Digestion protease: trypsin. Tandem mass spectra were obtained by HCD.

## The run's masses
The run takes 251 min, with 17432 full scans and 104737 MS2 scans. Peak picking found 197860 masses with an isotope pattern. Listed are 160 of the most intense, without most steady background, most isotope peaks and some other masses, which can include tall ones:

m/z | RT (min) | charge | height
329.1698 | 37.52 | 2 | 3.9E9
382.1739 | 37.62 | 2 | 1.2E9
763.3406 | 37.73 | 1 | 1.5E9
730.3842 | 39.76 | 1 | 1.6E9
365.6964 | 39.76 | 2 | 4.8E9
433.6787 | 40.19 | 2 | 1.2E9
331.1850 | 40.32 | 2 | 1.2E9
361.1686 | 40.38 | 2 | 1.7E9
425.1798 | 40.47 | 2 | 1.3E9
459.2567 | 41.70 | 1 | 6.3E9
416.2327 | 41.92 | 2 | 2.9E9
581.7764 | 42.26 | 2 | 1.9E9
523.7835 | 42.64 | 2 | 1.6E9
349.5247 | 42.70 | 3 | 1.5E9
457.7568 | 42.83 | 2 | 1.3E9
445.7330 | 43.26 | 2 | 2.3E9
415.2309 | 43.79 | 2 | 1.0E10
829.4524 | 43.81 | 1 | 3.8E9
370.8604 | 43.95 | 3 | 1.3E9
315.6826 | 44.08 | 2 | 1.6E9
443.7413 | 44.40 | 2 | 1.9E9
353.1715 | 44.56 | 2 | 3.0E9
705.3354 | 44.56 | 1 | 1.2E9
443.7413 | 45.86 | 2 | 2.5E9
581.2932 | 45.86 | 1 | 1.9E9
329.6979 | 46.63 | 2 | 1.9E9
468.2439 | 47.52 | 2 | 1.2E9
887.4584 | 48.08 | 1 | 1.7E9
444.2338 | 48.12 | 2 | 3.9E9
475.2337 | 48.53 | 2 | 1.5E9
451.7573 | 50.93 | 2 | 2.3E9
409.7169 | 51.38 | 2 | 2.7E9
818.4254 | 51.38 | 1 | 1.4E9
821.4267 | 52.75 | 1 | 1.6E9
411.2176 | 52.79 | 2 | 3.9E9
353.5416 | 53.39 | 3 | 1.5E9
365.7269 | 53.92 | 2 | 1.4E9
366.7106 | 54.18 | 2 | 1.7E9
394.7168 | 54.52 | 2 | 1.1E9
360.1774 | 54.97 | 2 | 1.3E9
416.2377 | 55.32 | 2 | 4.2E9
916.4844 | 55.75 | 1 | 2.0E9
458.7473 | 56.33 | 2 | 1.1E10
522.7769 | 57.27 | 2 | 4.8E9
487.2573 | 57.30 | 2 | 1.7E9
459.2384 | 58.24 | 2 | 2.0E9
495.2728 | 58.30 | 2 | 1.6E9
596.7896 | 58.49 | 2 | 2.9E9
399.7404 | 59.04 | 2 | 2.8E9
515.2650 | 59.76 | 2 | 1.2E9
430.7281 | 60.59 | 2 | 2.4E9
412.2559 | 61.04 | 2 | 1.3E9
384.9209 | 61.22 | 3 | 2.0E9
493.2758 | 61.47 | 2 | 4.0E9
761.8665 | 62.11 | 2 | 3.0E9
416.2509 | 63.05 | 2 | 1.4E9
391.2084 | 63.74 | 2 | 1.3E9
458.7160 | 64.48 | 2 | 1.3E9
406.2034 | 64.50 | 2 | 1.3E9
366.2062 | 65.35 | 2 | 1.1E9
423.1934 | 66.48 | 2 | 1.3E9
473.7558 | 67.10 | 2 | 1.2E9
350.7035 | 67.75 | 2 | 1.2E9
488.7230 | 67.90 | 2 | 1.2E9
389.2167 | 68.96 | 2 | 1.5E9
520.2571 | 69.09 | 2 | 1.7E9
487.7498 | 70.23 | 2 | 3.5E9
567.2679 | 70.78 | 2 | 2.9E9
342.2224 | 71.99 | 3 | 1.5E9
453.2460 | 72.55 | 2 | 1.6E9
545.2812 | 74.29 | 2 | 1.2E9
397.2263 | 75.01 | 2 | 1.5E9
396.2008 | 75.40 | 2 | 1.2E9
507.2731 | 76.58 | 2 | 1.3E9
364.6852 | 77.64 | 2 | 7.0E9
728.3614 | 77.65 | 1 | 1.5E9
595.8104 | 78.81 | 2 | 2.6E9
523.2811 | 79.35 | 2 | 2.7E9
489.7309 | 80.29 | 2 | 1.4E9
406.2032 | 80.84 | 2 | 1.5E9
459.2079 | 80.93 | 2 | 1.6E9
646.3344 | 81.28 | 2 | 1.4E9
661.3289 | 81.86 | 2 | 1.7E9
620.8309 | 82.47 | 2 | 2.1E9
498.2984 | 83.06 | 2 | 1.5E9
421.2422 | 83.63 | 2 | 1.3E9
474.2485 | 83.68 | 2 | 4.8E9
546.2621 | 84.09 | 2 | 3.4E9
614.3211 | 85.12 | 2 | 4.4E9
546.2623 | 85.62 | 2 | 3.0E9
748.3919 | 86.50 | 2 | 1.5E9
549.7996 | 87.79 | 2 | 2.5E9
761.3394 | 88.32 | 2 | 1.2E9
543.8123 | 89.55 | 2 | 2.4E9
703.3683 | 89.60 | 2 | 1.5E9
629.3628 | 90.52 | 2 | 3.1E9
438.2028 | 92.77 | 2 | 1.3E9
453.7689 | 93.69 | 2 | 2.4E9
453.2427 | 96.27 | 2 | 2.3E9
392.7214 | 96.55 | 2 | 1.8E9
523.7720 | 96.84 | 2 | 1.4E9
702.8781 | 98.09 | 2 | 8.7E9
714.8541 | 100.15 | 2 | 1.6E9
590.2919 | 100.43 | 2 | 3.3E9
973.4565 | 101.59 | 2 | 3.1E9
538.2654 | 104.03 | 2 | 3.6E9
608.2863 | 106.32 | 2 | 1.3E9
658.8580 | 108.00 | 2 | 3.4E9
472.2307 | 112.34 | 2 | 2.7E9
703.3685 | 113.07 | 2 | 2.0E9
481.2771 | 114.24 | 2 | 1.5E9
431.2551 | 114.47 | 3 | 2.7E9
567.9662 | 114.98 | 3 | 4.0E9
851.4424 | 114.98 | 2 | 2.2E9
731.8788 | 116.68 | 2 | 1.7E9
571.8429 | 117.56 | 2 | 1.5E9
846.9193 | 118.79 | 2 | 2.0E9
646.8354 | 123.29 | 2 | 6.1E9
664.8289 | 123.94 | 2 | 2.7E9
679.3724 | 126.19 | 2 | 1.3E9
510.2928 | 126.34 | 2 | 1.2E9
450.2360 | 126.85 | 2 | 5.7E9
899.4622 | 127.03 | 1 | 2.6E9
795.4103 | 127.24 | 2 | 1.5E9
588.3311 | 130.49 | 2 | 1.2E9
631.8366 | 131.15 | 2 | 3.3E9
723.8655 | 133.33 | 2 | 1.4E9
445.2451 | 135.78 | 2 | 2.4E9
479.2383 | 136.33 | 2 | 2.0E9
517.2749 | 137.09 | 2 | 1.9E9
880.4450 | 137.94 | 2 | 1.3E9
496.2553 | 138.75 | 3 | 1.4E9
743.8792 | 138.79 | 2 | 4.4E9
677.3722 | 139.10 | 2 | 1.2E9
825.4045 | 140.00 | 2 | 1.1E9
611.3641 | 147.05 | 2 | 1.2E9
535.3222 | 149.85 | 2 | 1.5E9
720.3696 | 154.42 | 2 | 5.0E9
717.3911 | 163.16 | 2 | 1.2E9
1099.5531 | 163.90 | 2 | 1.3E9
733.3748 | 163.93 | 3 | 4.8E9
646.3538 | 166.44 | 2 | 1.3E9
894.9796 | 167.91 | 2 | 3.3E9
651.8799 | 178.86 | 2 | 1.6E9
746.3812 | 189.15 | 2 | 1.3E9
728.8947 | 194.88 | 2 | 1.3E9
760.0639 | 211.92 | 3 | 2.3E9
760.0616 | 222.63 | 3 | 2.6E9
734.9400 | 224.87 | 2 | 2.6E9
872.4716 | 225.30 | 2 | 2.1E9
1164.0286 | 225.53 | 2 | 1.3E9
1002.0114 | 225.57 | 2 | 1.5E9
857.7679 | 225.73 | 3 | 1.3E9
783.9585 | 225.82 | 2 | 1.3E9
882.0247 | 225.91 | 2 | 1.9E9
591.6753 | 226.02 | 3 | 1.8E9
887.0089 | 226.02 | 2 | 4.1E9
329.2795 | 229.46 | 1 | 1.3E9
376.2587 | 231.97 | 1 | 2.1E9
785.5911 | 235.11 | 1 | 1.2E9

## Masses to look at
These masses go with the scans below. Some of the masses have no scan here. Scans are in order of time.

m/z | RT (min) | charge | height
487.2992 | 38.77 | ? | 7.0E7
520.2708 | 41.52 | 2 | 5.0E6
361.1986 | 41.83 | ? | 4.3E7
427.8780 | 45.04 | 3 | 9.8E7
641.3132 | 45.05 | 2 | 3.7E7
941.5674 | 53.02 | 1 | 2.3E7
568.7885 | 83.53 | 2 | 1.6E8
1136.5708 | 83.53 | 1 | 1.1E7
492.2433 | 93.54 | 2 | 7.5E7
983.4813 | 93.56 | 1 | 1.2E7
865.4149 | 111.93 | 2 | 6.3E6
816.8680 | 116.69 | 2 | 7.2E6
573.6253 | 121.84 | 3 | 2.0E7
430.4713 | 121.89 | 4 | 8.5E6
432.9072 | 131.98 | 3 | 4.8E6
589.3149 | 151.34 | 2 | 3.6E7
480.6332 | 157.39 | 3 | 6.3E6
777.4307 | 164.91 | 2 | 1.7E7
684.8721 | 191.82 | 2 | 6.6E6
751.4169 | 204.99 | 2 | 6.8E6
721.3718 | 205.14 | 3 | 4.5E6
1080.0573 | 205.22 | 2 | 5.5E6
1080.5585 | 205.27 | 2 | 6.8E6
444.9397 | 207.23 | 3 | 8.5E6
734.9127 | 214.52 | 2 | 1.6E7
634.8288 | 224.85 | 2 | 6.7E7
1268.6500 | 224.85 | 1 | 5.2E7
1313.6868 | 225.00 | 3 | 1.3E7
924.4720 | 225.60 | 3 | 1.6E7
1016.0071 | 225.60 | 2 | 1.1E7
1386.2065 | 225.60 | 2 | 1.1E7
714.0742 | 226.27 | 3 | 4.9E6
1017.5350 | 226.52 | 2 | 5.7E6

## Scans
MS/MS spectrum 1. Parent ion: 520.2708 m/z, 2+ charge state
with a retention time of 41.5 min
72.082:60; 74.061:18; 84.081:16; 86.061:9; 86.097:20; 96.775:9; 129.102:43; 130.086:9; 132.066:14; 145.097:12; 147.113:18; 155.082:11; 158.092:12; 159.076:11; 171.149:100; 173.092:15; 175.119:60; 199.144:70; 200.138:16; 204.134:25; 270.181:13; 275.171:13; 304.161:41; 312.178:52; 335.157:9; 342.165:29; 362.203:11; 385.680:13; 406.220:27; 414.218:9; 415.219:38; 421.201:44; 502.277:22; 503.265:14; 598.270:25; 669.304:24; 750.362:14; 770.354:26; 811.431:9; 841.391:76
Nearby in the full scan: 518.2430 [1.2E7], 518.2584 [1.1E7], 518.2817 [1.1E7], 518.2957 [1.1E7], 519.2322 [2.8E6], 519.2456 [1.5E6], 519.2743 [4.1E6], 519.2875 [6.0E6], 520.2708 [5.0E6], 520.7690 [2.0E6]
Leading candidate: VVATAGNDHR, probability 0.90
Annotated peaks: a(2) = 171.15, y(8) = 841.39, b(2) = 199.14, y(1) = 175.12, immonium V = 72.08, y(2) = 312.18, y(8)^2 = 421.20, y(7) = 770.35, y(5) = 598.27, y(6) = 669.30, immonium T = 74.06, int AT = 173.09, b(3) = 270.18, y(7)^2 = 385.68, int AT-CO = 145.10, y(1)-NH3 = 158.09, int AT-H2O = 155.08, y(6)^2 = 335.16

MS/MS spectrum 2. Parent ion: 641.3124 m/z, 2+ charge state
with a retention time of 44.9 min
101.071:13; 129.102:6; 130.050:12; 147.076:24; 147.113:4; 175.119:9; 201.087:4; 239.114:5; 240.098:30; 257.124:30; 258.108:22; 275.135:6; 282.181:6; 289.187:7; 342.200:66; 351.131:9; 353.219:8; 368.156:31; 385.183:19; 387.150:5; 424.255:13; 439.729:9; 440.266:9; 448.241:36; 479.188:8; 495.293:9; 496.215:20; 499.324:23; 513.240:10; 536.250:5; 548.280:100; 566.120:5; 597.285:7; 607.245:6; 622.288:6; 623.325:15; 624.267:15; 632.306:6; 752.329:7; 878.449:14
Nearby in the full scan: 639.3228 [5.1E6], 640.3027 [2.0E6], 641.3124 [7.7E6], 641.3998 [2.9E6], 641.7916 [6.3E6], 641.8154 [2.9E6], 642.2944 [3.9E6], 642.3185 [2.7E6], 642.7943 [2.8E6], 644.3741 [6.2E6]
Leading candidate: ADAEPDSRPAPR, probability 0.99
Annotated peaks: y(10)^2 = 548.28, y(6)^2 = 342.20, y(8)^2 = 448.24, b(3)-H2O = 240.10, b(3) = 258.11, y(8)-NH3 = 878.45, y(8)-NH3^2 = 439.73, y(1) = 175.12, y(4) = 440.27, y(11)-NH3^2 = 597.29, precursor-H2O^2 = 632.31, b(4) = 387.15, int AE = 201.09

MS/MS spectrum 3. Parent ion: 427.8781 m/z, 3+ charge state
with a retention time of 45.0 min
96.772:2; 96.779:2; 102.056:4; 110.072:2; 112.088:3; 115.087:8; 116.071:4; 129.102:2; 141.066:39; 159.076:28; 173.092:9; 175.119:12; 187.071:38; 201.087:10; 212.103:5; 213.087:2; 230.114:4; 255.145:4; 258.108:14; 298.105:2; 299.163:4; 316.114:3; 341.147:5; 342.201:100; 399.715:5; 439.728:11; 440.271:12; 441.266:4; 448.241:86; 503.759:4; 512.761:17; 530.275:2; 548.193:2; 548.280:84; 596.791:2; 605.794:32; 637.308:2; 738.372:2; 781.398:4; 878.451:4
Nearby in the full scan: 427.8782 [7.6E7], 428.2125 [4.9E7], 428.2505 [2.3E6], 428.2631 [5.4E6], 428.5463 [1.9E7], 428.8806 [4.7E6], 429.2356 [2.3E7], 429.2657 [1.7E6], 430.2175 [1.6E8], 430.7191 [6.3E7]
Same neutral mass as scan 2, at another charge and at about the same time. Recurring here: scan 2's b(3), y(1), y(6)^2, y(8)^2 and y(10)^2.
Leading candidate: ADAEPDSRPAPR, probability 0.99
Annotated peaks: y(6)^2 = 342.20, y(8)^2 = 448.24, y(10)^2 = 548.28, b(2) = 187.07, y(11)^2 = 605.79, a(2) = 159.08, y(9)^2 = 512.76, b(3) = 258.11, y(1) = 175.12, y(8)-NH3^2 = 439.73, int AE = 201.09, int AE-CO = 173.09, y(7)^2 = 399.72, y(2)-NH3 = 255.15, immonium E = 102.06, y(8)-NH3 = 878.45, y(9)-H2O^2 = 503.76, y(7)-NH3 = 781.40, a(3) = 230.11, immonium R-NH3 = 112.09, int DAE = 316.11, int DAE-H2O = 298.11, y(11)-H2O^2 = 596.79, int PD = 213.09

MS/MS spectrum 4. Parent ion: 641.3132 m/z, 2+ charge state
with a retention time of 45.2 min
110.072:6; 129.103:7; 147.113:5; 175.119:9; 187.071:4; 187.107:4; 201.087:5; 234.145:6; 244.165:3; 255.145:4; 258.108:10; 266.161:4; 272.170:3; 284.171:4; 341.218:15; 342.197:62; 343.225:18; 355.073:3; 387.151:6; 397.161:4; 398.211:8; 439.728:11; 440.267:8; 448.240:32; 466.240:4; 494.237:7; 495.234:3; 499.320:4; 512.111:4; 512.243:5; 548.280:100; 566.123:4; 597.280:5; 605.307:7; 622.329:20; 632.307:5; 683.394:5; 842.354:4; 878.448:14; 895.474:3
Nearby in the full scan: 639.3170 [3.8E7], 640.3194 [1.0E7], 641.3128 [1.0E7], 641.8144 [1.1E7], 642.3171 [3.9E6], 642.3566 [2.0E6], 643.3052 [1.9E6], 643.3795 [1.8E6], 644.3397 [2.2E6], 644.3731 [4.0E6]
The same neutral mass as scan 3, at another charge and at about the same time. The peaks in common include scan 3's b(2), b(3), y(1), y(6)^2, y(8)^2 and y(10)^2.
Leading candidate: ADAEPDSRPAPR, probability 0.99
Annotated peaks: y(10)^2 = 548.28, y(6)^2 = 342.20, y(8)^2 = 448.24, y(8)-NH3 = 878.45, y(8)-NH3^2 = 439.73, b(3) = 258.11, y(1) = 175.12, b(4) = 387.15, precursor-H2O^2 = 632.31, int AE = 201.09, y(6) = 683.39, y(11)-NH3^2 = 597.28, b(2) = 187.07, y(2)-NH3 = 255.15, y(2) = 272.17, y(8) = 895.47

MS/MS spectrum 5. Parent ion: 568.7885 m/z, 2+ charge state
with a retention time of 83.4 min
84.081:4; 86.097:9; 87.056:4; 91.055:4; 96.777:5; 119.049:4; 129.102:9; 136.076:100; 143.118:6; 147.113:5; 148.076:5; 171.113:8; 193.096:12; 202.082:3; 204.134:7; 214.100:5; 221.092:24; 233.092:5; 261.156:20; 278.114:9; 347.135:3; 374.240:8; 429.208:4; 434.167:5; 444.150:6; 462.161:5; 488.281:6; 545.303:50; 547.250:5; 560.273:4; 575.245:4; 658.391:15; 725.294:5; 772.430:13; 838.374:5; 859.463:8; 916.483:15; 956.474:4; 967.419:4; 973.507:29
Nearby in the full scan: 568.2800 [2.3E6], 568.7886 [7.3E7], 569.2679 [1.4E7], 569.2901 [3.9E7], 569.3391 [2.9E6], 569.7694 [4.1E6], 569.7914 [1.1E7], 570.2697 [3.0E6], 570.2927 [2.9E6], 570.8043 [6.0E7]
Leading candidate: YGGSNLGNLGGK, probability 0.99
Annotated peaks: immonium Y = 136.08, y(6) = 545.30, y(11) = 973.51, b(2) = 221.09, y(3) = 261.16, y(10) = 916.48, y(7) = 658.39, y(8) = 772.43, a(2) = 193.10, b(3) = 278.11, y(1)-H2O = 129.10, immonium L/I = 86.10, y(4) = 374.24, y(9) = 859.46, int LG = 171.11, y(2) = 204.13, int LG-CO = 143.12, y(5) = 488.28, y(1) = 147.11, b(5)-NH3 = 462.16, immonium N = 87.06, precursor-NH3^2 = 560.27, immonium K-NH3 = 84.08, b(6)-NH3 = 575.25, y(11)-NH3 = 956.47, int SN = 202.08, b(4)-H2O = 347.14

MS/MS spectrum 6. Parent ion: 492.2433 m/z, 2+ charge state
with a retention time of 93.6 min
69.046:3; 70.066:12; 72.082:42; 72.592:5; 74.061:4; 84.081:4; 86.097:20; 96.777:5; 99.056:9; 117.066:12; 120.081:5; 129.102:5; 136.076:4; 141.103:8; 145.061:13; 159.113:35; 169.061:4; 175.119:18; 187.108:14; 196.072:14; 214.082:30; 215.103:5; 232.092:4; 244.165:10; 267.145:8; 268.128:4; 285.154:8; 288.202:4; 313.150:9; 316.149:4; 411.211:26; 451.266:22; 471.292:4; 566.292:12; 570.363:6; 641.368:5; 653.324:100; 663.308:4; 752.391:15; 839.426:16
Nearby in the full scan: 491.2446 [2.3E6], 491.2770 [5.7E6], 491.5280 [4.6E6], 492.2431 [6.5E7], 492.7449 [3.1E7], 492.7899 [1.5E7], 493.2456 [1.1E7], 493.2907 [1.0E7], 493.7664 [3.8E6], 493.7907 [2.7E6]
Leading candidate: GSSVSDYIR, probability 0.99
Annotated peaks: y(5) = 653.32, immonium V = 72.08, int SV-CO = 159.11, b(3)-H2O = 214.08, y(7)-H2O^2 = 411.21, y(3) = 451.27, immonium L/I = 86.10, y(1) = 175.12, y(7) = 839.43, y(6) = 752.39, int SV = 187.11, b(2) = 145.06, y(4) = 566.29, a(2) = 117.07, b(4)-H2O = 313.15, immonium Y = 136.08, y(2) = 288.20, b(3) = 232.09

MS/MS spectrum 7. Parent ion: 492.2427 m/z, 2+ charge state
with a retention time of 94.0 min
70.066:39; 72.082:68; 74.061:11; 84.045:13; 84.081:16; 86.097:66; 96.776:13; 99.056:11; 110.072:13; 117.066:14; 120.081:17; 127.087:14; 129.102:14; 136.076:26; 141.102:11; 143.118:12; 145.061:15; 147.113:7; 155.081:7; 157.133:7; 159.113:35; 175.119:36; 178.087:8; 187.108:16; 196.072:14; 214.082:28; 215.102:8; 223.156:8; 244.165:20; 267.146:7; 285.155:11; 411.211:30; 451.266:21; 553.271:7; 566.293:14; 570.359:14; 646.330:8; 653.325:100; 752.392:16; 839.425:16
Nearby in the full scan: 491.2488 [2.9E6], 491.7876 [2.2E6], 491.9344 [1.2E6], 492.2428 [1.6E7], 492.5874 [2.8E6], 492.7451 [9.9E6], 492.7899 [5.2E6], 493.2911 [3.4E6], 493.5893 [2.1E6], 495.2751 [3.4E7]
Same precursor as scan 6 and at about the same time. Recurring here: that scan's b(2), y(1), y(3), y(4), y(5), y(6) and y(7).
Leading candidate: GSSVSDYIR, probability 0.99
Annotated peaks: y(5) = 653.33, immonium V = 72.08, immonium L/I = 86.10, y(1) = 175.12, int SV-CO = 159.11, y(7)-H2O^2 = 411.21, b(3)-H2O = 214.08, immonium Y = 136.08, y(3) = 451.27, y(7) = 839.43, int SV = 187.11, y(6) = 752.39, b(2) = 145.06, y(4) = 566.29, a(2) = 117.07

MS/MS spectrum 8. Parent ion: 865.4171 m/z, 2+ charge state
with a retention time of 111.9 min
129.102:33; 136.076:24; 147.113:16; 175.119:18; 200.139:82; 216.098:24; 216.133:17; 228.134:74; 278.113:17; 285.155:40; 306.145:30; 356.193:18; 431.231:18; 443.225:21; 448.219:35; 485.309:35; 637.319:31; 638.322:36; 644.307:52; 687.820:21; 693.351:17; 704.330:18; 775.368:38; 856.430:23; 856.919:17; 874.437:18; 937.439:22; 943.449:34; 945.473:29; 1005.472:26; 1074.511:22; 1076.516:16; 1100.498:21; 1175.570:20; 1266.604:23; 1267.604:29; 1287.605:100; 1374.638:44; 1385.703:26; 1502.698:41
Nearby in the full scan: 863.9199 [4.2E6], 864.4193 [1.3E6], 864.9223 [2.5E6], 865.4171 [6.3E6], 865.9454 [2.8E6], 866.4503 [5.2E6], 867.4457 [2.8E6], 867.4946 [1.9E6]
Leading candidate: NIGASPNASDLDEEVAK, probability 0.90
Annotated peaks: y(12) = 1287.61, a(2) = 200.14, b(2) = 228.13, y(12)^2 = 644.31, y(13) = 1374.64, y(15) = 1502.70, b(3) = 285.16, y(1)-H2O = 129.10, y(9) = 1005.47, int GAS = 216.10, b(5) = 443.23, y(13)^2 = 687.82, b(4) = 356.19, y(10) = 1076.52, y(1) = 147.11

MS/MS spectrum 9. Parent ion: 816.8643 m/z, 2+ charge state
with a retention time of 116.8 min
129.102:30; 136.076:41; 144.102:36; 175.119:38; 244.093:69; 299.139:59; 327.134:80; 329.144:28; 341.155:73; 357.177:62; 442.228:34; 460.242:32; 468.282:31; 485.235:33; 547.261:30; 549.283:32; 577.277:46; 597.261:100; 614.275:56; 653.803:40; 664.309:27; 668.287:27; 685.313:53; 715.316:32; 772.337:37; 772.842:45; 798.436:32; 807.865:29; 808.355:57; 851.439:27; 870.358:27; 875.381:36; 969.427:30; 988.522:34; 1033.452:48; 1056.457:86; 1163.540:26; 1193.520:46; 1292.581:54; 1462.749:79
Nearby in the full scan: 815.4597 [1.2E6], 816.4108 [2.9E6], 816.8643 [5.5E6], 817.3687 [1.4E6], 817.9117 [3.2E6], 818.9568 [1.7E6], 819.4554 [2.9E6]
Leading candidate: YYLHSLDEAAEHNA, probability 0.90
Annotated peaks: y(11)^2 = 597.26, y(10) = 1056.46, b(2) = 327.13, y(3) = 341.16, a(2) = 299.14, precursor-NH3^2 = 808.36, b(11) = 1292.58, b(4) = 577.28, y(11) = 1193.52, b(13)^2 iso1 = 772.84, immonium Y = 136.08, y(12)^2 = 653.80, b(13)^2 = 772.34, b(12)^2 = 715.32, a(4) = 549.28, y(9) = 969.43, precursor-H2O^2 = 807.87, b(5) = 664.31, b(10) = 1163.54

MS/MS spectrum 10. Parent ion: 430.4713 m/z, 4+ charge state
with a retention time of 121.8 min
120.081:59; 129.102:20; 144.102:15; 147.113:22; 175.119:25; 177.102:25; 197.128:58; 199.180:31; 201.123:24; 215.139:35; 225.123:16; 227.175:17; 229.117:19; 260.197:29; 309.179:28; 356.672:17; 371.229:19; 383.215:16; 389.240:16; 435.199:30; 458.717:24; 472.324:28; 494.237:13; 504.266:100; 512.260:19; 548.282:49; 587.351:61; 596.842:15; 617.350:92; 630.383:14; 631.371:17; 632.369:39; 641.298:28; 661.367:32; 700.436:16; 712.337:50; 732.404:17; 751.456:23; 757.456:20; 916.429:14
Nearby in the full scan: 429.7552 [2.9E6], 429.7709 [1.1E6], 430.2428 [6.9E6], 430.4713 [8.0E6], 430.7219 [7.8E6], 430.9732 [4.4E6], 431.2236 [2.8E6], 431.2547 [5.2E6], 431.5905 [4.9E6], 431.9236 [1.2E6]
Leading candidate: YRDLLAAGFAEEHAR, probability 0.99
Annotated peaks: b(9)^2 = 504.27, immonium F = 120.08, y(6) = 712.34, b(4) = 548.28, b(5) = 661.37, int LL-CO = 199.18, b(3) = 435.20, y(5) = 641.30, y(1) = 175.12, int DL-CO = 201.12, y(8)^2 = 458.72, y(4) = 512.26, int DL = 229.12, y(6)^2 = 356.67, b(6) = 732.40, int LL = 227.18, y(3) = 383.22, y(8) = 916.43, y(9)^2 = 494.24

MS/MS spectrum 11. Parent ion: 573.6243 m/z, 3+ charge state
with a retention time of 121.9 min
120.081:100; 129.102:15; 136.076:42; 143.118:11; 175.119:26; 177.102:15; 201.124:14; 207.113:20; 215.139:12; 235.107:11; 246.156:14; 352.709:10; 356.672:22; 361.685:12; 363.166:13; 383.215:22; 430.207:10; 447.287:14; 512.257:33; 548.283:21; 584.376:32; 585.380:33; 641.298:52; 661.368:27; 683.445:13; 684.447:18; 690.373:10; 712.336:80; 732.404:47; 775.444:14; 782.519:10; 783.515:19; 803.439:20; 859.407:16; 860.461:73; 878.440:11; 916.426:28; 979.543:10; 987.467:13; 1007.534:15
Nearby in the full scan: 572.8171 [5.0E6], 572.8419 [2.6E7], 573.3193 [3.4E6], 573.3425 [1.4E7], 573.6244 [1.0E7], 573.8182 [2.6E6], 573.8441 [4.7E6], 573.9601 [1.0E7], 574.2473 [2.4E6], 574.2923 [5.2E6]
Same neutral mass as scan 10, in a different charge state and at about the same time. The peaks in common include that scan's b(6), y(1), y(3), y(4), y(5), y(6), y(6)^2 and y(8).
Leading candidate: YRDLLAAGFAEEHAR, probability 0.99
Annotated peaks: immonium F = 120.08, y(6) = 712.34, b(8) = 860.46, y(5) = 641.30, b(6) = 732.40, immonium Y = 136.08, y(4) = 512.26, y(8) = 916.43, b(5) = 661.37, y(1) = 175.12, y(3) = 383.22, y(6)^2 = 356.67, b(4) = 548.28, b(7) = 803.44, y(7) = 859.41, b(9) = 1007.53, y(2) = 246.16, a(7) = 775.44, y(9) = 987.47, a(9) = 979.54, y(7)^2 = 430.21

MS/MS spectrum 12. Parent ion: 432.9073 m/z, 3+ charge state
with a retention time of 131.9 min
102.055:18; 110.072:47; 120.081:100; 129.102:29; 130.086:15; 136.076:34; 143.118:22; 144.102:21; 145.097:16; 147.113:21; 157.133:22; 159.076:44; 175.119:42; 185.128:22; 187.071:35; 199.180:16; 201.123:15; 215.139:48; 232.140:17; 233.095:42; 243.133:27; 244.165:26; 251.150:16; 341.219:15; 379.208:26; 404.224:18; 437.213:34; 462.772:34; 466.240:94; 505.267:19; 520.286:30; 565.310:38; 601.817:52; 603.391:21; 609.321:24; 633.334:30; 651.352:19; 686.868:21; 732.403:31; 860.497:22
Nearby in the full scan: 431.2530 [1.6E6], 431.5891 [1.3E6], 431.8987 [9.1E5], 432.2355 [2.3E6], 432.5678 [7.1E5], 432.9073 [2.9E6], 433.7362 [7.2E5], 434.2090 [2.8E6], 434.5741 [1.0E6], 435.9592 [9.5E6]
Leading candidate: DALHPVVVSFGR, probability 0.99
Annotated peaks: immonium F = 120.08, y(4) = 466.24, immonium H = 110.07, a(2) = 159.08, y(1) = 175.12, y(5) = 565.31, b(2) = 187.07, b(4) = 437.21, b(7) = 732.40, b(6) = 633.33, y(3) = 379.21, int AL-CO = 157.13, y(8) = 860.50, int AL = 185.13, y(2) = 232.14, int LH = 251.15

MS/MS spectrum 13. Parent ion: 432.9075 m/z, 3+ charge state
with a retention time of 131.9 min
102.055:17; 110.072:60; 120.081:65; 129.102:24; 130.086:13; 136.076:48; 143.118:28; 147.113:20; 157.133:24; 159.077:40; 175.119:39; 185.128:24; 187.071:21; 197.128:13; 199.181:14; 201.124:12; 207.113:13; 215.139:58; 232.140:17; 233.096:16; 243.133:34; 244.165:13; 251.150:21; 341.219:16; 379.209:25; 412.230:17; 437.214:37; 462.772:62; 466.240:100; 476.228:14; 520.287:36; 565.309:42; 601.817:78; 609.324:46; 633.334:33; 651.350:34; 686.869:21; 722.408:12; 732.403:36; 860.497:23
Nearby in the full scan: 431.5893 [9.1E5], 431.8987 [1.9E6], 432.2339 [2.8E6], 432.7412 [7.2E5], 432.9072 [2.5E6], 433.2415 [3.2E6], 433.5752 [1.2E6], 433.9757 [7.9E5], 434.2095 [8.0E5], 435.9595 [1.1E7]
The same precursor as scan 12 and at about the same time. Recurring here: scan 12's b(6), b(7), y(1), y(2), y(3), y(4), y(5) and y(8).
Leading candidate: DALHPVVVSFGR, probability 0.99
Annotated peaks: y(4) = 466.24, immonium F = 120.08, immonium H = 110.07, y(5) = 565.31, a(2) = 159.08, y(1) = 175.12, b(4) = 437.21, b(7) = 732.40, b(6) = 633.33, y(3) = 379.21, int AL = 185.13, int AL-CO = 157.13, y(8) = 860.50, b(2) = 187.07, int LH = 251.15, y(2) = 232.14, int PV = 197.13

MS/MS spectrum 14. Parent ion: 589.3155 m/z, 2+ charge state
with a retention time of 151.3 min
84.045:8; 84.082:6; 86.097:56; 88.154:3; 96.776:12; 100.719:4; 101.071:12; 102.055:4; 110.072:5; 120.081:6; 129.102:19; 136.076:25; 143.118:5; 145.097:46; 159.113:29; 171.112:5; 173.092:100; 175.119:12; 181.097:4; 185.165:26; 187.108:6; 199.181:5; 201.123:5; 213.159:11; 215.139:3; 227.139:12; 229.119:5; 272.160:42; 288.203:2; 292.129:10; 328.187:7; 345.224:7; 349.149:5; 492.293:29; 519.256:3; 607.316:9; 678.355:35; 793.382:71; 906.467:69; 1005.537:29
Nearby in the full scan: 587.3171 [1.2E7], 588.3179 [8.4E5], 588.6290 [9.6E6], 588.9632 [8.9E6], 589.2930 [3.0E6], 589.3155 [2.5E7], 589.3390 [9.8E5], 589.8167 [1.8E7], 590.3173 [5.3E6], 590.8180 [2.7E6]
Leading candidate: TAVLDADFGLR, probability 0.99
Annotated peaks: b(2) = 173.09, y(7) = 793.38, y(8) = 906.47, immonium L/I = 86.10, a(2) = 145.10, b(3) = 272.16, y(6) = 678.36, y(9) = 1005.54, y(4) = 492.29, int VL-CO = 185.17, y(1) = 175.12, int VL = 213.16, y(5) = 607.32, y(3) = 345.22, int VLD = 328.19, immonium F = 120.08, int AV-CO = 143.12, int LD = 229.12, int LD-CO = 201.12, int AV = 171.11, y(2) = 288.20

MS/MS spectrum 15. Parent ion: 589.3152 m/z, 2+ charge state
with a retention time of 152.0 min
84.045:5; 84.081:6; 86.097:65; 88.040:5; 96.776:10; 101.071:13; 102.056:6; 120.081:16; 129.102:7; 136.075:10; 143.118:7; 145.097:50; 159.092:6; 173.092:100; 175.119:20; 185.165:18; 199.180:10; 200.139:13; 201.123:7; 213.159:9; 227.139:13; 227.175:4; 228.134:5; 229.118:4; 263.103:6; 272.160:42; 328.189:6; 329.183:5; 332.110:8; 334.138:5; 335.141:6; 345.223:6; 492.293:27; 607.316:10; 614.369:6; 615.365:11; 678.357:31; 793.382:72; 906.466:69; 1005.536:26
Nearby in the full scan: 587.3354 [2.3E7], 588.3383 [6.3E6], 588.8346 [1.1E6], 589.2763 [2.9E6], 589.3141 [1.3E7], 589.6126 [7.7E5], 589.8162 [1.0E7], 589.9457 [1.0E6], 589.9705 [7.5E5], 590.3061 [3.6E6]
The same precursor as scan 14. The peaks in common include that scan's y(1), y(3), y(4), y(5), y(6), y(7), y(8) and y(9).
Leading candidate: TAVLDADFGLR, probability 0.99
Annotated peaks: b(2) = 173.09, y(7) = 793.38, y(8) = 906.47, immonium L/I = 86.10, a(2) = 145.10, b(3) = 272.16, y(6) = 678.36, y(4) = 492.29, y(9) = 1005.54, y(1) = 175.12, int VL-CO = 185.17, immonium F = 120.08, y(5) = 607.32, int VL = 213.16, int LD-CO = 201.12, y(3) = 345.22, int DF = 263.10, int VLD = 328.19, int ADF = 334.14, immonium D = 88.04, int LD = 229.12

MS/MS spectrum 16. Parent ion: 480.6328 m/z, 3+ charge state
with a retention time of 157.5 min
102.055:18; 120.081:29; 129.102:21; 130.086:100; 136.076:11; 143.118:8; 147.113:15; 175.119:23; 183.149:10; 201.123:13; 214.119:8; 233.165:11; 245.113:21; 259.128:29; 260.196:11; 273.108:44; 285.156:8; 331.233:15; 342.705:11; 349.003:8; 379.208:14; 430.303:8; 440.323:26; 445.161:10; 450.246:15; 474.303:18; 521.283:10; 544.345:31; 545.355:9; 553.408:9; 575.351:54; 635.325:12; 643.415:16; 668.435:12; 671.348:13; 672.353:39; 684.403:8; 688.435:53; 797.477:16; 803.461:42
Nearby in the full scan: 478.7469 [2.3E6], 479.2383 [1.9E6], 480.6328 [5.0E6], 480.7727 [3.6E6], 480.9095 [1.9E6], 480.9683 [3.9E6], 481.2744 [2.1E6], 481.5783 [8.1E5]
Leading candidate: KLVVLDEVNVALK, probability 0.99
Annotated peaks: y(1)-NH3 = 130.09, y(5) = 544.35, b(4) = 440.32, y(1)-H2O = 129.10, immonium E = 102.06, b(7) = 797.48, y(6) = 643.42, y(3) = 331.23, y(1) = 147.11, b(6) = 668.44, y(2) = 260.20, b(5) = 553.41, y(5) iso1 = 545.36, y(4) = 430.30, int NVA = 285.16

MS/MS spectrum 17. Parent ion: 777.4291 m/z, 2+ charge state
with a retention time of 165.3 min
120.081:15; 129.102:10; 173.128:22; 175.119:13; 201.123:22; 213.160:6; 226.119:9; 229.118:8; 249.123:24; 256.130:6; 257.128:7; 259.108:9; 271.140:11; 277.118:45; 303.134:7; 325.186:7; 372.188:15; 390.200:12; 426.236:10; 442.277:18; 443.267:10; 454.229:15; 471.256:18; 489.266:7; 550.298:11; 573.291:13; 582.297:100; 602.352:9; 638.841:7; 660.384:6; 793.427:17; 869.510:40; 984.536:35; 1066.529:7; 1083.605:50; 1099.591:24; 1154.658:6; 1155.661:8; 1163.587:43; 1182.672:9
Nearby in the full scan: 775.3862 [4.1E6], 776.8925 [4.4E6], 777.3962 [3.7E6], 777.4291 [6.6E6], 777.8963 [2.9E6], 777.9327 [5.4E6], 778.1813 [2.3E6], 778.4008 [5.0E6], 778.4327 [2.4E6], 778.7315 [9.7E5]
Leading candidate: SLGNVVDPAVLVEGGK, probability 0.95
Annotated peaks: y(11) = 1083.61, y(9) = 869.51, y(10) = 984.54, b(2) = 201.12, a(2) = 173.13, b(5) = 471.26, b(4) = 372.19, b(5)-NH3 = 454.23, y(4) = 390.20, int GNV = 271.14, y(1)-H2O = 129.10, a(5) = 443.27, y(6) = 602.35, y(12) = 1182.67, y(5) = 489.27

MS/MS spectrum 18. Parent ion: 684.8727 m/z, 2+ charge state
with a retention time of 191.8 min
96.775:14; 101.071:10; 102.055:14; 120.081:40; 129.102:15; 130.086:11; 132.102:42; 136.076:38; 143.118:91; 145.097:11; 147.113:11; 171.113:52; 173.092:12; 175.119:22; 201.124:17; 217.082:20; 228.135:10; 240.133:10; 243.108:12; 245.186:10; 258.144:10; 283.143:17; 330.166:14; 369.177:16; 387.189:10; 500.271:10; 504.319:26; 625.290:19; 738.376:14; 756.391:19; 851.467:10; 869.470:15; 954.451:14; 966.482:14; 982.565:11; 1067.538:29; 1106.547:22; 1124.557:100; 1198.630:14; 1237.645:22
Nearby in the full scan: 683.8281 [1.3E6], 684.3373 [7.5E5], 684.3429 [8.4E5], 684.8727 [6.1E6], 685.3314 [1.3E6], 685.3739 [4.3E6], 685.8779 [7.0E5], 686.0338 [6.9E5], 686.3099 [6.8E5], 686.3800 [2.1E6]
Leading candidate: GITDLISHETGIL, probability 0.99
Annotated peaks: b(11) = 1124.56, a(2) = 143.12, b(2) = 171.11, y(1) = 132.10, b(10) = 1067.54, b(11)-H2O = 1106.55, b(12) = 1237.65, int TD = 217.08, y(7) = 756.39, int IS = 201.12, b(4)-H2O = 369.18, y(8) = 869.47, int ITD = 330.17, y(7)-H2O = 738.38, immonium E = 102.06, y(11) = 1198.63, b(9) = 966.48, y(9) = 982.57, b(5) = 500.27, b(4) = 387.19, y(8)-H2O = 851.47, y(2) = 245.19

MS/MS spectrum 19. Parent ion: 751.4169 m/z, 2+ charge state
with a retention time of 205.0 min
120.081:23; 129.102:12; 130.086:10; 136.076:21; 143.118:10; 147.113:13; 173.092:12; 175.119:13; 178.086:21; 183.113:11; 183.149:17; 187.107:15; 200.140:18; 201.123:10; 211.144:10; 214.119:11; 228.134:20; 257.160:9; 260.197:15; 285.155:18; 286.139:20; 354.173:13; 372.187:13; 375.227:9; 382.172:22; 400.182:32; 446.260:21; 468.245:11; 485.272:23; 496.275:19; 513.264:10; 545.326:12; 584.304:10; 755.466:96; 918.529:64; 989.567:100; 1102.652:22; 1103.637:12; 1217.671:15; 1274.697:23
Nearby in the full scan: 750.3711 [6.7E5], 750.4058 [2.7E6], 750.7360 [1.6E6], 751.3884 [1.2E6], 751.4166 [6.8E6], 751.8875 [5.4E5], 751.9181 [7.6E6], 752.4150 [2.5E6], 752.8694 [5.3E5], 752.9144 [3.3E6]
Leading candidate: GGIGDIAYPLVADLK, probability 0.50; GGLGDLAYPLVADLK, probability 0.50
The sequence fits with Ile and with Leu.
Annotated peaks for the leading candidate: y(9) = 989.57, y(7) = 755.47, y(8) = 918.53, b(5) = 400.18, y(12) = 1274.70, a(6) = 485.27, y(10) = 1102.65, b(5)-H2O = 382.17, y(4) = 446.26, immonium Y = 136.08, b(3) = 228.13, int IGD = 286.14, int PLVAD = 496.28, a(3) = 200.14, b(4) = 285.16, int PL-CO = 183.15, y(2) = 260.20, y(11) = 1217.67, a(5) = 372.19, y(1) = 147.11, y(5) = 545.33, y(1)-H2O = 129.10, b(6) = 513.26, b(7) = 584.30, y(1)-NH3 = 130.09, int PL = 211.14, y(3) = 375.23, a(4) = 257.16

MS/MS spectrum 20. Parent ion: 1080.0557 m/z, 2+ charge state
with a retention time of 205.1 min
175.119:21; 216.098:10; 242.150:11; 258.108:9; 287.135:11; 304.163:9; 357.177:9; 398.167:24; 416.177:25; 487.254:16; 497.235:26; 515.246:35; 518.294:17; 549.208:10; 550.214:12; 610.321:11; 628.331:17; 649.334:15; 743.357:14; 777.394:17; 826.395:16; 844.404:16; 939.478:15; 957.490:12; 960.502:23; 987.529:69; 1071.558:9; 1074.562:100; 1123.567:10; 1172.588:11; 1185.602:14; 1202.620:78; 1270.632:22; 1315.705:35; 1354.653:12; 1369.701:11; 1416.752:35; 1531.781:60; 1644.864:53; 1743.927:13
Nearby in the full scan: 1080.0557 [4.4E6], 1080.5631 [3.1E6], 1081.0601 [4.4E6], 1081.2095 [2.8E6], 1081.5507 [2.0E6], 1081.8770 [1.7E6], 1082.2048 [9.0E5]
Leading candidate: SAGAEVLDTLQAPIQM[+15.9949]TLER, probability 0.55; SAGAEVLDTLQAP[+15.9949]IQMTLER, probability 0.40
The doubt is over which residue is modified.
Annotated peaks for the leading candidate: y(9) = 1074.56, y(10) = 1202.62, y(13) = 1531.78, y(14) = 1644.86, y(11) = 1315.71, b(6) = 515.25, y(12) = 1416.75, b(6)-H2O = 497.24, b(5) = 416.18, b(5)-H2O = 398.17, y(1) = 175.12, b(7) = 628.33, y(4) = 518.29, a(6) = 487.25, b(9) = 844.40, b(9)-H2O = 826.40, b(10)-H2O = 939.48, b(8) = 743.36, y(10)-NH3 = 1185.60, y(15) = 1743.93, b(10) = 957.49, b(7)-H2O = 610.32, int LQ = 242.15, b(4) = 287.14, b(3) = 216.10, int GAE = 258.11, int GAEV = 357.18, y(2) = 304.16

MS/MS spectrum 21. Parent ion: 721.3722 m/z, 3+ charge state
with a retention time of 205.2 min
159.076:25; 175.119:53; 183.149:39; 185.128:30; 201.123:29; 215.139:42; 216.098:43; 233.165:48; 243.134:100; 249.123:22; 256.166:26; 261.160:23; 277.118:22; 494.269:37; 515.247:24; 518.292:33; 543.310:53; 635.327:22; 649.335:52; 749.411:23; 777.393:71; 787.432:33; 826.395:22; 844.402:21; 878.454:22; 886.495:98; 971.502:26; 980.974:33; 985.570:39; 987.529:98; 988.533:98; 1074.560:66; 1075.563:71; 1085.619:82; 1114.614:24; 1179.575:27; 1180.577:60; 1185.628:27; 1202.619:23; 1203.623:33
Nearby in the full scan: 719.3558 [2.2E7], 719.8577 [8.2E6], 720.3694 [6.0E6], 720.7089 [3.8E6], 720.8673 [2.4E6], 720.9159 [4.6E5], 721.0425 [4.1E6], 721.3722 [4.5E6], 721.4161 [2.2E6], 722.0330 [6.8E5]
Leading candidate: SAGAEVLDTLQAP[+15.9949]IQMTLER via the M+3 peak, probability 0.55; SAGAEVLDTLQAPIQM[+15.9949]TLER via the M+3 peak, probability 0.30
The doubt is over which residue is modified.
Annotated peaks for the leading candidate: y(9) iso1 = 1075.56, y(6) = 777.39, y(9) = 1074.56, y(1) = 175.12, y(5) = 649.34, b(3) = 216.10, y(4) = 518.29, y(10) iso1 = 1203.62, b(2) = 159.08, b(6) = 515.25, y(10) = 1202.62, b(9)-H2O = 826.40, b(9) = 844.40

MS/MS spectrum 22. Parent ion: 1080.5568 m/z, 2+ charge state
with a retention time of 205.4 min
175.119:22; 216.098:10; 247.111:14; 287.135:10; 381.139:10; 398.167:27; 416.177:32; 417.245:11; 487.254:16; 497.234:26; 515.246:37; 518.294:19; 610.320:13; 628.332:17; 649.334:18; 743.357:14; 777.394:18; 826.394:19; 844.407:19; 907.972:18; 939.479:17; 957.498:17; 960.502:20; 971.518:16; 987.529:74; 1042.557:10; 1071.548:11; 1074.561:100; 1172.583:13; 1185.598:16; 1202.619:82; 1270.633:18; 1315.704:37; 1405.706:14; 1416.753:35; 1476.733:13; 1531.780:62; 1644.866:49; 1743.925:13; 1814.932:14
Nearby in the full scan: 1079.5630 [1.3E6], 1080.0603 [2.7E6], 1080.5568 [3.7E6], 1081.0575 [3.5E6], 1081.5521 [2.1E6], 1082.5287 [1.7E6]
Leading candidate: SAGAEVLDTLQAPIQM[+15.9949]TLER via the M+1 peak, probability 0.55; SAGAEVLDTLQAP[+15.9949]IQMTLER via the M+1 peak, probability 0.40
The doubt is over which residue is modified.
Annotated peaks for the leading candidate: y(9) = 1074.56, y(10) = 1202.62, y(13) = 1531.78, y(14) = 1644.87, y(11) = 1315.70, b(6) = 515.25, y(12) = 1416.75, b(5) = 416.18, b(5)-H2O = 398.17, b(6)-H2O = 497.23, y(1) = 175.12, y(4) = 518.29, b(9) = 844.41, b(9)-H2O = 826.39, b(10) = 957.50, b(10)-H2O = 939.48, b(7) = 628.33, y(10)-NH3 = 1185.60, a(6) = 487.25, b(8) = 743.36, b(7)-H2O = 610.32, y(15) = 1743.93, precursor-NH3^2 = 1071.55, y(3) = 417.25, b(4) = 287.14, b(3) = 216.10

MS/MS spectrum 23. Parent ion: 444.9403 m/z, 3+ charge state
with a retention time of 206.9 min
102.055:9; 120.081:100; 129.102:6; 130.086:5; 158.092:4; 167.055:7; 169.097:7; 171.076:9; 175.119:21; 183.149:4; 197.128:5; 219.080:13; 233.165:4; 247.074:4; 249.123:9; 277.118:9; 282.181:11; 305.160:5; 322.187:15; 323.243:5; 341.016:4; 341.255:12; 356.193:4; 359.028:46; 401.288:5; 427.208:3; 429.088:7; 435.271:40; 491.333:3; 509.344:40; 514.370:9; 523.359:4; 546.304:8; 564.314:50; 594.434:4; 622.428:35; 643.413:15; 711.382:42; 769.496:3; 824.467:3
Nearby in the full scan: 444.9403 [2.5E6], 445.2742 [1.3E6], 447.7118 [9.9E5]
Leading candidate: KLVPALFELFR, probability 0.99
Annotated peaks: immonium F = 120.08, y(4) = 564.31, y(5) = 711.38, b(5) = 509.34, y(3) = 435.27, b(6) = 622.43, y(1) = 175.12, y(2) = 322.19, b(3) = 341.26, int PAL = 282.18, immonium E = 102.06, int FE = 277.12, int FE-CO = 249.12, y(4)-H2O = 546.30, int PA = 169.10, y(2)-NH3 = 305.16, b(3)-H2O = 323.24, int VP = 197.13, y(1)-NH3 = 158.09, y(5)^2 = 356.19, a(6) = 594.43, y(6) = 824.47, b(5)-H2O = 491.33, b(7) = 769.50

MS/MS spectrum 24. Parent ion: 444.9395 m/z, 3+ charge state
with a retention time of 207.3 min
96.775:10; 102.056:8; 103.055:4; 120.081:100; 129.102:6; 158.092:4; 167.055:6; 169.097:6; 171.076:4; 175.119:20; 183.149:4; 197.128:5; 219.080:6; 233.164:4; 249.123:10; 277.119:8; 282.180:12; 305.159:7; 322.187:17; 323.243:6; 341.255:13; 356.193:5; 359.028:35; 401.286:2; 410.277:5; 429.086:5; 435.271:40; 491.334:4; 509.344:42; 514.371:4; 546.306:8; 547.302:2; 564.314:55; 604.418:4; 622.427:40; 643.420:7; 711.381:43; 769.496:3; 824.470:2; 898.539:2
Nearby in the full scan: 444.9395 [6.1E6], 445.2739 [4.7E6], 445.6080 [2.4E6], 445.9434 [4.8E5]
Same precursor as scan 23 and at about the same time. Recurring here: scan 23's b(7), y(1), y(2), y(3), y(4), y(5), y(5)^2 and y(6).
Leading candidate: KLVPALFELFR, probability 0.99
Annotated peaks: immonium F = 120.08, y(4) = 564.31, y(5) = 711.38, b(5) = 509.34, y(3) = 435.27, b(6) = 622.43, y(1) = 175.12, y(2) = 322.19, b(3) = 341.26, int PAL = 282.18, int FE-CO = 249.12, int FE = 277.12, y(4)-H2O = 546.31, immonium E = 102.06, y(2)-NH3 = 305.16, int PA = 169.10, b(3)-H2O = 323.24, y(5)^2 = 356.19, int VP = 197.13, y(1)-NH3 = 158.09, b(5)-H2O = 491.33, b(6)-H2O = 604.42, b(7) = 769.50, y(6) = 824.47, b(8) = 898.54, y(4)-H2O iso1 = 547.30

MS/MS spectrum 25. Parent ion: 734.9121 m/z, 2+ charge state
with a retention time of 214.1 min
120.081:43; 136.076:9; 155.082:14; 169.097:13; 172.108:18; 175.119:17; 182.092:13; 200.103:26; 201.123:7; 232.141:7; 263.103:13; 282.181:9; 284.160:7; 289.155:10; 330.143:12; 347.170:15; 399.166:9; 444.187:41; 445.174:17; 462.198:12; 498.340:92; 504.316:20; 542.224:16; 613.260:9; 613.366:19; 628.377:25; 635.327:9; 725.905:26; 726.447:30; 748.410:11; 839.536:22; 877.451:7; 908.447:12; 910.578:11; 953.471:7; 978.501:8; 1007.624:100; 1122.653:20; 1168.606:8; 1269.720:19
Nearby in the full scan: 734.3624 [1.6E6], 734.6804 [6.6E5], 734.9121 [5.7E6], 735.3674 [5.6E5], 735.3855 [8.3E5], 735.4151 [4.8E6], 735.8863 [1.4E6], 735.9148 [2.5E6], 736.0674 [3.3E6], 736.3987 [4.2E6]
Leading candidate: QAFDPALLDPLLR, probability 0.99
Annotated peaks: y(9) = 1007.62, y(4) = 498.34, immonium F = 120.08, b(4)-H2O = 444.19, y(6) = 726.45, b(2) = 200.10, precursor-H2O^2 = 725.91, y(7) = 839.54, y(9)^2 = 504.32, y(10) = 1122.65, y(11) = 1269.72, y(5) = 613.37, a(2) = 172.11, y(1) = 175.12, b(4)-NH3 = 445.17, b(5)-NH3 = 542.22, b(3) = 347.17, int FD = 263.10, b(2)-H2O = 182.09, int PA = 169.10, b(4) = 462.20, b(3)-NH3 = 330.14, y(8) = 910.58, int PAL = 282.18, b(6)-NH3 = 613.26, b(9)-H2O = 953.47

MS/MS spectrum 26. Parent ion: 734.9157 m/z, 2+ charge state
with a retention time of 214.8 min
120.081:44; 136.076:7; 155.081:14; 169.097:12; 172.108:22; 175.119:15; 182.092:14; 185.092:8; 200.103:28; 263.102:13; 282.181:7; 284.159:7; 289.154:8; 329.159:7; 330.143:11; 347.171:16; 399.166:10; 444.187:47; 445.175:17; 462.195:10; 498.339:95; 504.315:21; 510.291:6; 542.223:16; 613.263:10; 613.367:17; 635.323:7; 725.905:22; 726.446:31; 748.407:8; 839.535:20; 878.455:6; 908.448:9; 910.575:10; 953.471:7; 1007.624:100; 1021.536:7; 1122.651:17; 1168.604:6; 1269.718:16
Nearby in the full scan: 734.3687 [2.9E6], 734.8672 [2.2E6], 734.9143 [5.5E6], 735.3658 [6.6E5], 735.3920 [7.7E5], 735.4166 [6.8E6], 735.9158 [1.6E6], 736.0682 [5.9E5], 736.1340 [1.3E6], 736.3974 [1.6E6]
Same precursor as scan 25. Recurring here: scan 25's y(5), y(6), y(7), y(8), y(9), y(9)^2, y(10) and y(11).
Leading candidate: QAFDPALLDPLLR, probability 0.99
Annotated peaks: y(9) = 1007.62, y(4) = 498.34, b(4)-H2O = 444.19, immonium F = 120.08, y(6) = 726.45, b(2) = 200.10, a(2) = 172.11, precursor-H2O^2 = 725.91, y(9)^2 = 504.32, y(7) = 839.54, y(10) = 1122.65, b(4)-NH3 = 445.18, y(5) = 613.37, b(5)-NH3 = 542.22, y(11) = 1269.72, b(3) = 347.17, y(1) = 175.12, b(2)-H2O = 182.09, int FD = 263.10, int PA = 169.10, b(3)-NH3 = 330.14, b(4) = 462.20, y(8) = 910.58, b(6)-NH3 = 613.26, b(9)-H2O = 953.47, int PAL = 282.18, b(3)-H2O = 329.16, int PALLD = 510.29

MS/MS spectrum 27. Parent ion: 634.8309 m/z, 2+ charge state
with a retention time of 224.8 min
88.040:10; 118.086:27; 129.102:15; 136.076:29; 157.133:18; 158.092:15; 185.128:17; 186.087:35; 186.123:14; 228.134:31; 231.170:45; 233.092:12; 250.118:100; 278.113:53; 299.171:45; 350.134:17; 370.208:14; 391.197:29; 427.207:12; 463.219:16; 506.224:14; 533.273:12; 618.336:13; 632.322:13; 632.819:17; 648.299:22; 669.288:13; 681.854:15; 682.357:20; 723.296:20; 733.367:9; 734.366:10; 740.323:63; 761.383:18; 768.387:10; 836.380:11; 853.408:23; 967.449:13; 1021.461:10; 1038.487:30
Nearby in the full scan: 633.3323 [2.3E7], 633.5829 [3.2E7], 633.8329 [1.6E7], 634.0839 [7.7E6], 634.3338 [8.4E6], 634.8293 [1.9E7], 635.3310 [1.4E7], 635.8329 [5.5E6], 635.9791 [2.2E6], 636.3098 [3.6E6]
Leading candidate: NYLDYAINALV, probability 0.99
Annotated peaks: a(2) = 250.12, b(6) = 740.32, b(2) = 278.11, int AIN = 299.17, y(2) = 231.17, int NA = 186.09, int IN = 228.13, b(9) = 1038.49, immonium Y = 136.08, b(3) = 391.20, y(1) = 118.09, b(7) = 853.41, b(6)-NH3 = 723.30, int AI-CO = 157.13, int AI = 185.13, int DYA = 350.13, int LDYA = 463.22, int NA-CO = 158.09, int AINA = 370.21, b(4) = 506.22, b(8) = 967.45, b(5) = 669.29, b(7)-NH3 = 836.38, b(9)-NH3 = 1021.46, immonium D = 88.04

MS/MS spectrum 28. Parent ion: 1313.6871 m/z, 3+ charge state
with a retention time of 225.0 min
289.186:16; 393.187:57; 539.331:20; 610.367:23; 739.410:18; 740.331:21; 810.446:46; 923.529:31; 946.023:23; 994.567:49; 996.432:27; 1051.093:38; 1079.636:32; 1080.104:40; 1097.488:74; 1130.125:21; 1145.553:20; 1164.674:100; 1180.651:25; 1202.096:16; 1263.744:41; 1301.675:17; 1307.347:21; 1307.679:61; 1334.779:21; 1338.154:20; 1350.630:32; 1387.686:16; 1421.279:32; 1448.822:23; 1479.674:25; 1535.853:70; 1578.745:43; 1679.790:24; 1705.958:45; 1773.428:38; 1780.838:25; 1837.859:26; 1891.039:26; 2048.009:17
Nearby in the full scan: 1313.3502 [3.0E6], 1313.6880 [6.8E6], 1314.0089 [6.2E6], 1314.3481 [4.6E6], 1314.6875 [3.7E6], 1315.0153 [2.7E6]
Leading candidate: TPGHPETFETPGVEVTTGPLGQGISNAVGLAIAEAHLAAK via the M+1 peak, probability 0.99
Annotated peaks: y(12) = 1164.67, b(10) = 1097.49, y(16) = 1535.85, precursor-NH3^3 = 1307.68, b(4) = 393.19, y(10) = 994.57, y(8) = 810.45, y(18) = 1705.96, b(15) = 1578.75, y(13) = 1263.74, y(22)^2 = 1051.09, y(36)^2 = 1773.43, y(30)^2 = 1421.28, b(13) = 1350.63, y(9) = 923.53, b(18) = 1837.86, y(20) = 1891.04, y(25)^2 = 1180.65, b(17) = 1780.84, b(14) = 1479.67, b(16) = 1679.79, y(15) = 1448.82, y(20)^2 = 946.02, y(6) = 610.37, y(24)^2 = 1130.13, precursor-H2O^3 = 1307.35, y(14) = 1334.78, b(27)^2 = 1338.15, y(5) = 539.33, b(23)^2 = 1145.55, y(7) = 739.41, b(20) = 2048.01, b(28)^2 = 1387.69, b(24)^2 = 1202.10, y(3) = 289.19

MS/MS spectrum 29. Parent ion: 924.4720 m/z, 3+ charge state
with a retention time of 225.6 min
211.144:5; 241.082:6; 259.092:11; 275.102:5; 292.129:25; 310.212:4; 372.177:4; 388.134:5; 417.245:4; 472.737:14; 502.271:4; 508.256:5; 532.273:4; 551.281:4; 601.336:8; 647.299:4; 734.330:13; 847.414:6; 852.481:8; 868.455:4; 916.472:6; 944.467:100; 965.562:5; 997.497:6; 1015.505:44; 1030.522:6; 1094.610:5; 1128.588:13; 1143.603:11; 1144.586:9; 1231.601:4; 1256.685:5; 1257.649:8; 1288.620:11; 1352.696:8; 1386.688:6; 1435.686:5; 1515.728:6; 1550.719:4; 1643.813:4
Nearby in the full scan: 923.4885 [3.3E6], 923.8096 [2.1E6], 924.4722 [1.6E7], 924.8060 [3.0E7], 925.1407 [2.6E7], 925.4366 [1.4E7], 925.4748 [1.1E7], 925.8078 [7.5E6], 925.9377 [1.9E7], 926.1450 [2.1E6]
Leading candidate: YQPIVSDINLLEEEIAPLSDDELR, probability 0.99
Annotated peaks: y(8) = 944.47, y(9) = 1015.51, b(2) = 292.13, y(8)^2 = 472.74, y(10) = 1128.59, y(6) = 734.33, int EE = 259.09, b(10) = 1143.60, b(5) = 601.34, b(9) = 1030.52, b(8) = 916.47, y(9)-H2O = 997.50, y(13) = 1515.73, int EE-H2O = 241.08, y(7) = 847.41, b(11) = 1256.69, int EEE = 388.13, y(9)^2 = 508.26, int PI = 211.14, b(2)-NH3 = 275.10, int PIV = 310.21, y(4) = 532.27, y(5) = 647.30, b(14) = 1643.81, int LEE = 372.18, y(3) = 417.25

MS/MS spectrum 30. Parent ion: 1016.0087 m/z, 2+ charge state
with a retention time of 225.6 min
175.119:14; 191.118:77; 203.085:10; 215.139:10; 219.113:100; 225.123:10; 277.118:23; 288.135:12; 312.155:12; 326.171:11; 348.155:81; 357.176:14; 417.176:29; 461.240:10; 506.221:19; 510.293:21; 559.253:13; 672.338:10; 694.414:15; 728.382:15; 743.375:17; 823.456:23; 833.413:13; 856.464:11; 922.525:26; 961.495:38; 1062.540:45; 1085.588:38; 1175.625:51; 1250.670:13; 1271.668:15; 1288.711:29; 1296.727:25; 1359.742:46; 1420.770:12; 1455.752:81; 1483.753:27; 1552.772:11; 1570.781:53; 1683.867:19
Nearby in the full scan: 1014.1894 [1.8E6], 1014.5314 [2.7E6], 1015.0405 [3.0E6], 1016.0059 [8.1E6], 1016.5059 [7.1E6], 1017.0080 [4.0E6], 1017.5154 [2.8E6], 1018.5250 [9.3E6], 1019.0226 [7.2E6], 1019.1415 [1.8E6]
Leading candidate: AFELSPSWYVEALN[+0.9840]YIK, probability 0.65
Annotated peaks: b(2) = 219.11, b(3) = 348.16, a(2) = 191.12, y(13) = 1570.78, y(12) = 1483.75, y(14) = 1683.87, y(13)-H2O = 1552.77, b(4) = 461.24

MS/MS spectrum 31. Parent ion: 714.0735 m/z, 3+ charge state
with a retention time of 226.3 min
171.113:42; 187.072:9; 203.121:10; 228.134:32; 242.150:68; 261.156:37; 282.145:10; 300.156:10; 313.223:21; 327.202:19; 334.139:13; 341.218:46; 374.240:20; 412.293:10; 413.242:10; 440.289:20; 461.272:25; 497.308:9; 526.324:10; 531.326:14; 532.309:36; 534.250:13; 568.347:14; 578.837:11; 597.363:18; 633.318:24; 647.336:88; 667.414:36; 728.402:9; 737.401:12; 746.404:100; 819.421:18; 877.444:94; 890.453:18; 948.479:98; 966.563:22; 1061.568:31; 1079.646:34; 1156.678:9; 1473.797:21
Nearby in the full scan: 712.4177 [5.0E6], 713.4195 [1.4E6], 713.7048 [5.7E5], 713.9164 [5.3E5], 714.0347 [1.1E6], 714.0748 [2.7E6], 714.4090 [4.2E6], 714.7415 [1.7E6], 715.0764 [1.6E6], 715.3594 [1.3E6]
Leading candidate: GIAVVQVPTTLLAM[+15.9949]VDAAIGGK, probability 0.99
Annotated peaks: y(10) = 948.48, y(9) = 877.44, b(3) = 242.15, b(4) = 341.22, b(2) = 171.11, y(3) = 261.16, b(7) = 667.41, b(11) = 1079.65, int VQ = 228.13, y(11) = 1061.57, b(10) = 966.56, y(15) = 1473.80, a(4) = 313.22, b(5) = 440.29, y(4) = 374.24, int VVQ = 327.20, int PTTLLA = 597.36, b(6) = 568.35, y(15)^2 = 737.40, int PTT = 300.16, int PTTLL = 526.32, int PTTL = 413.24, a(5) = 412.29, int PTT-H2O = 282.15, int DA = 187.07, y(15)-H2O^2 = 728.40

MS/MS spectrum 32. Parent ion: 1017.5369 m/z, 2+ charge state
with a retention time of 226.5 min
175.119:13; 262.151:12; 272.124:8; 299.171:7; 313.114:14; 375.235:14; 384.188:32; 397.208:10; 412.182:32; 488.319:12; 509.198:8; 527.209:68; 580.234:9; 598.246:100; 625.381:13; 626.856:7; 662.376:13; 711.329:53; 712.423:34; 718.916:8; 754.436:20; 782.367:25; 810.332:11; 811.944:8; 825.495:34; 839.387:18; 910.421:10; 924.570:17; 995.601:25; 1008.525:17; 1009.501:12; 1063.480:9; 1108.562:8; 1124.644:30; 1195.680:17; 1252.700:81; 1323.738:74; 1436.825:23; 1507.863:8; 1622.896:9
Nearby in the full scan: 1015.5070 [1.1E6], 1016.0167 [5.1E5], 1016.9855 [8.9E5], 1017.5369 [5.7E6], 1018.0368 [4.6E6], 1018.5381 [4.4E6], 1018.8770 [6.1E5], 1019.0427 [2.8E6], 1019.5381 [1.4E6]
Leading candidate: [-17.0265]-QGSGVDALAGAEAVISHLLSR, probability 0.99
Annotated peaks: b(7) = 598.25, y(12) = 1252.70, y(13) = 1323.74, b(6) = 527.21, b(8) = 711.33, y(7) = 825.50, b(5) = 412.18, a(5) = 384.19, y(10) = 1124.64, y(9) = 995.60, b(9) = 782.37, y(14) = 1436.83, y(15)^2 = 754.44, b(10) = 839.39, y(11) = 1195.68, precursor-H2O^2 = 1008.53, y(8) = 924.57, y(3) = 375.24, b(4) = 313.11, y(5) = 625.38, y(1) = 175.12, y(13)^2 = 662.38, y(4) = 488.32, y(2) = 262.15, b(11) = 910.42, b(7)-H2O = 580.23, y(16) = 1622.90, y(16)^2 = 811.94, y(14)^2 = 718.92, b(6)-H2O = 509.20, int GVD = 272.12, y(15) = 1507.86, y(12)^2 = 626.86

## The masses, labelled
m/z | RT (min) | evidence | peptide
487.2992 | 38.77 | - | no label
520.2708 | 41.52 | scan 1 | VVATAGNDHR
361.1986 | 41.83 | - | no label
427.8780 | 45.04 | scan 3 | ADAEPDSRPAPR
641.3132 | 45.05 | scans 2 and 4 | ADAEPDSRPAPR
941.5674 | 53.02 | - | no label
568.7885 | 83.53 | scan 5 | YGGSNLGNLGGK
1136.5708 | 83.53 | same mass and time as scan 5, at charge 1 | YGGSNLGNLGGK
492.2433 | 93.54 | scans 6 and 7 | GSSVSDYIR
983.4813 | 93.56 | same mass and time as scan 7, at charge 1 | GSSVSDYIR
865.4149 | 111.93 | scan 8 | NIGASPNASDLDEEVAK
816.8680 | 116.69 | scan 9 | YYLHSLDEAAEHNA
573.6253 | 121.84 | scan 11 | YRDLLAAGFAEEHAR
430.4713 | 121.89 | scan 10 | YRDLLAAGFAEEHAR
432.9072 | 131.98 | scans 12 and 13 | DALHPVVVSFGR
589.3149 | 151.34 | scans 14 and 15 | TAVLDADFGLR
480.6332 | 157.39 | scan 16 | KLVVLDEVNVALK
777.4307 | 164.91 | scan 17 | SLGNVVDPAVLVEGGK
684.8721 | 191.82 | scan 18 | GITDLISHETGIL
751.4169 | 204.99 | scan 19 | GGIGDIAYPLVADLK (I or L uncertain)
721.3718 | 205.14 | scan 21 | SAGAEVLDTLQAP[+15.9949]IQMTLER via the M+3 peak (site uncertain)
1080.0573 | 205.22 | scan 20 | SAGAEVLDTLQAPIQM[+15.9949]TLER (site uncertain)
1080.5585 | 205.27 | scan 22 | SAGAEVLDTLQAPIQM[+15.9949]TLER via the M+1 peak (site uncertain)
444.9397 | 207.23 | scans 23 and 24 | KLVPALFELFR
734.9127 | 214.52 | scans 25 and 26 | QAFDPALLDPLLR
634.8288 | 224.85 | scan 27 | NYLDYAINALV
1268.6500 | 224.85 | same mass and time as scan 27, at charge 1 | NYLDYAINALV
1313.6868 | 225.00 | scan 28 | TPGHPETFETPGVEVTTGPLGQGISNAVGLAIAEAHLAAK via the M+1 peak
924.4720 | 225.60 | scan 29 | YQPIVSDINLLEEEIAPLSDDELR
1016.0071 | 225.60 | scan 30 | AFELSPSWYVEALN[+0.9840]YIK (uncertain)
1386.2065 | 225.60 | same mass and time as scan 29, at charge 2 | YQPIVSDINLLEEEIAPLSDDELR
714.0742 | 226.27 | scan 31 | GIAVVQVPTTLLAM[+15.9949]VDAAIGGK
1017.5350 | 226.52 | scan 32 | [-17.0265]-QGSGVDALAGAEAVISHLLSR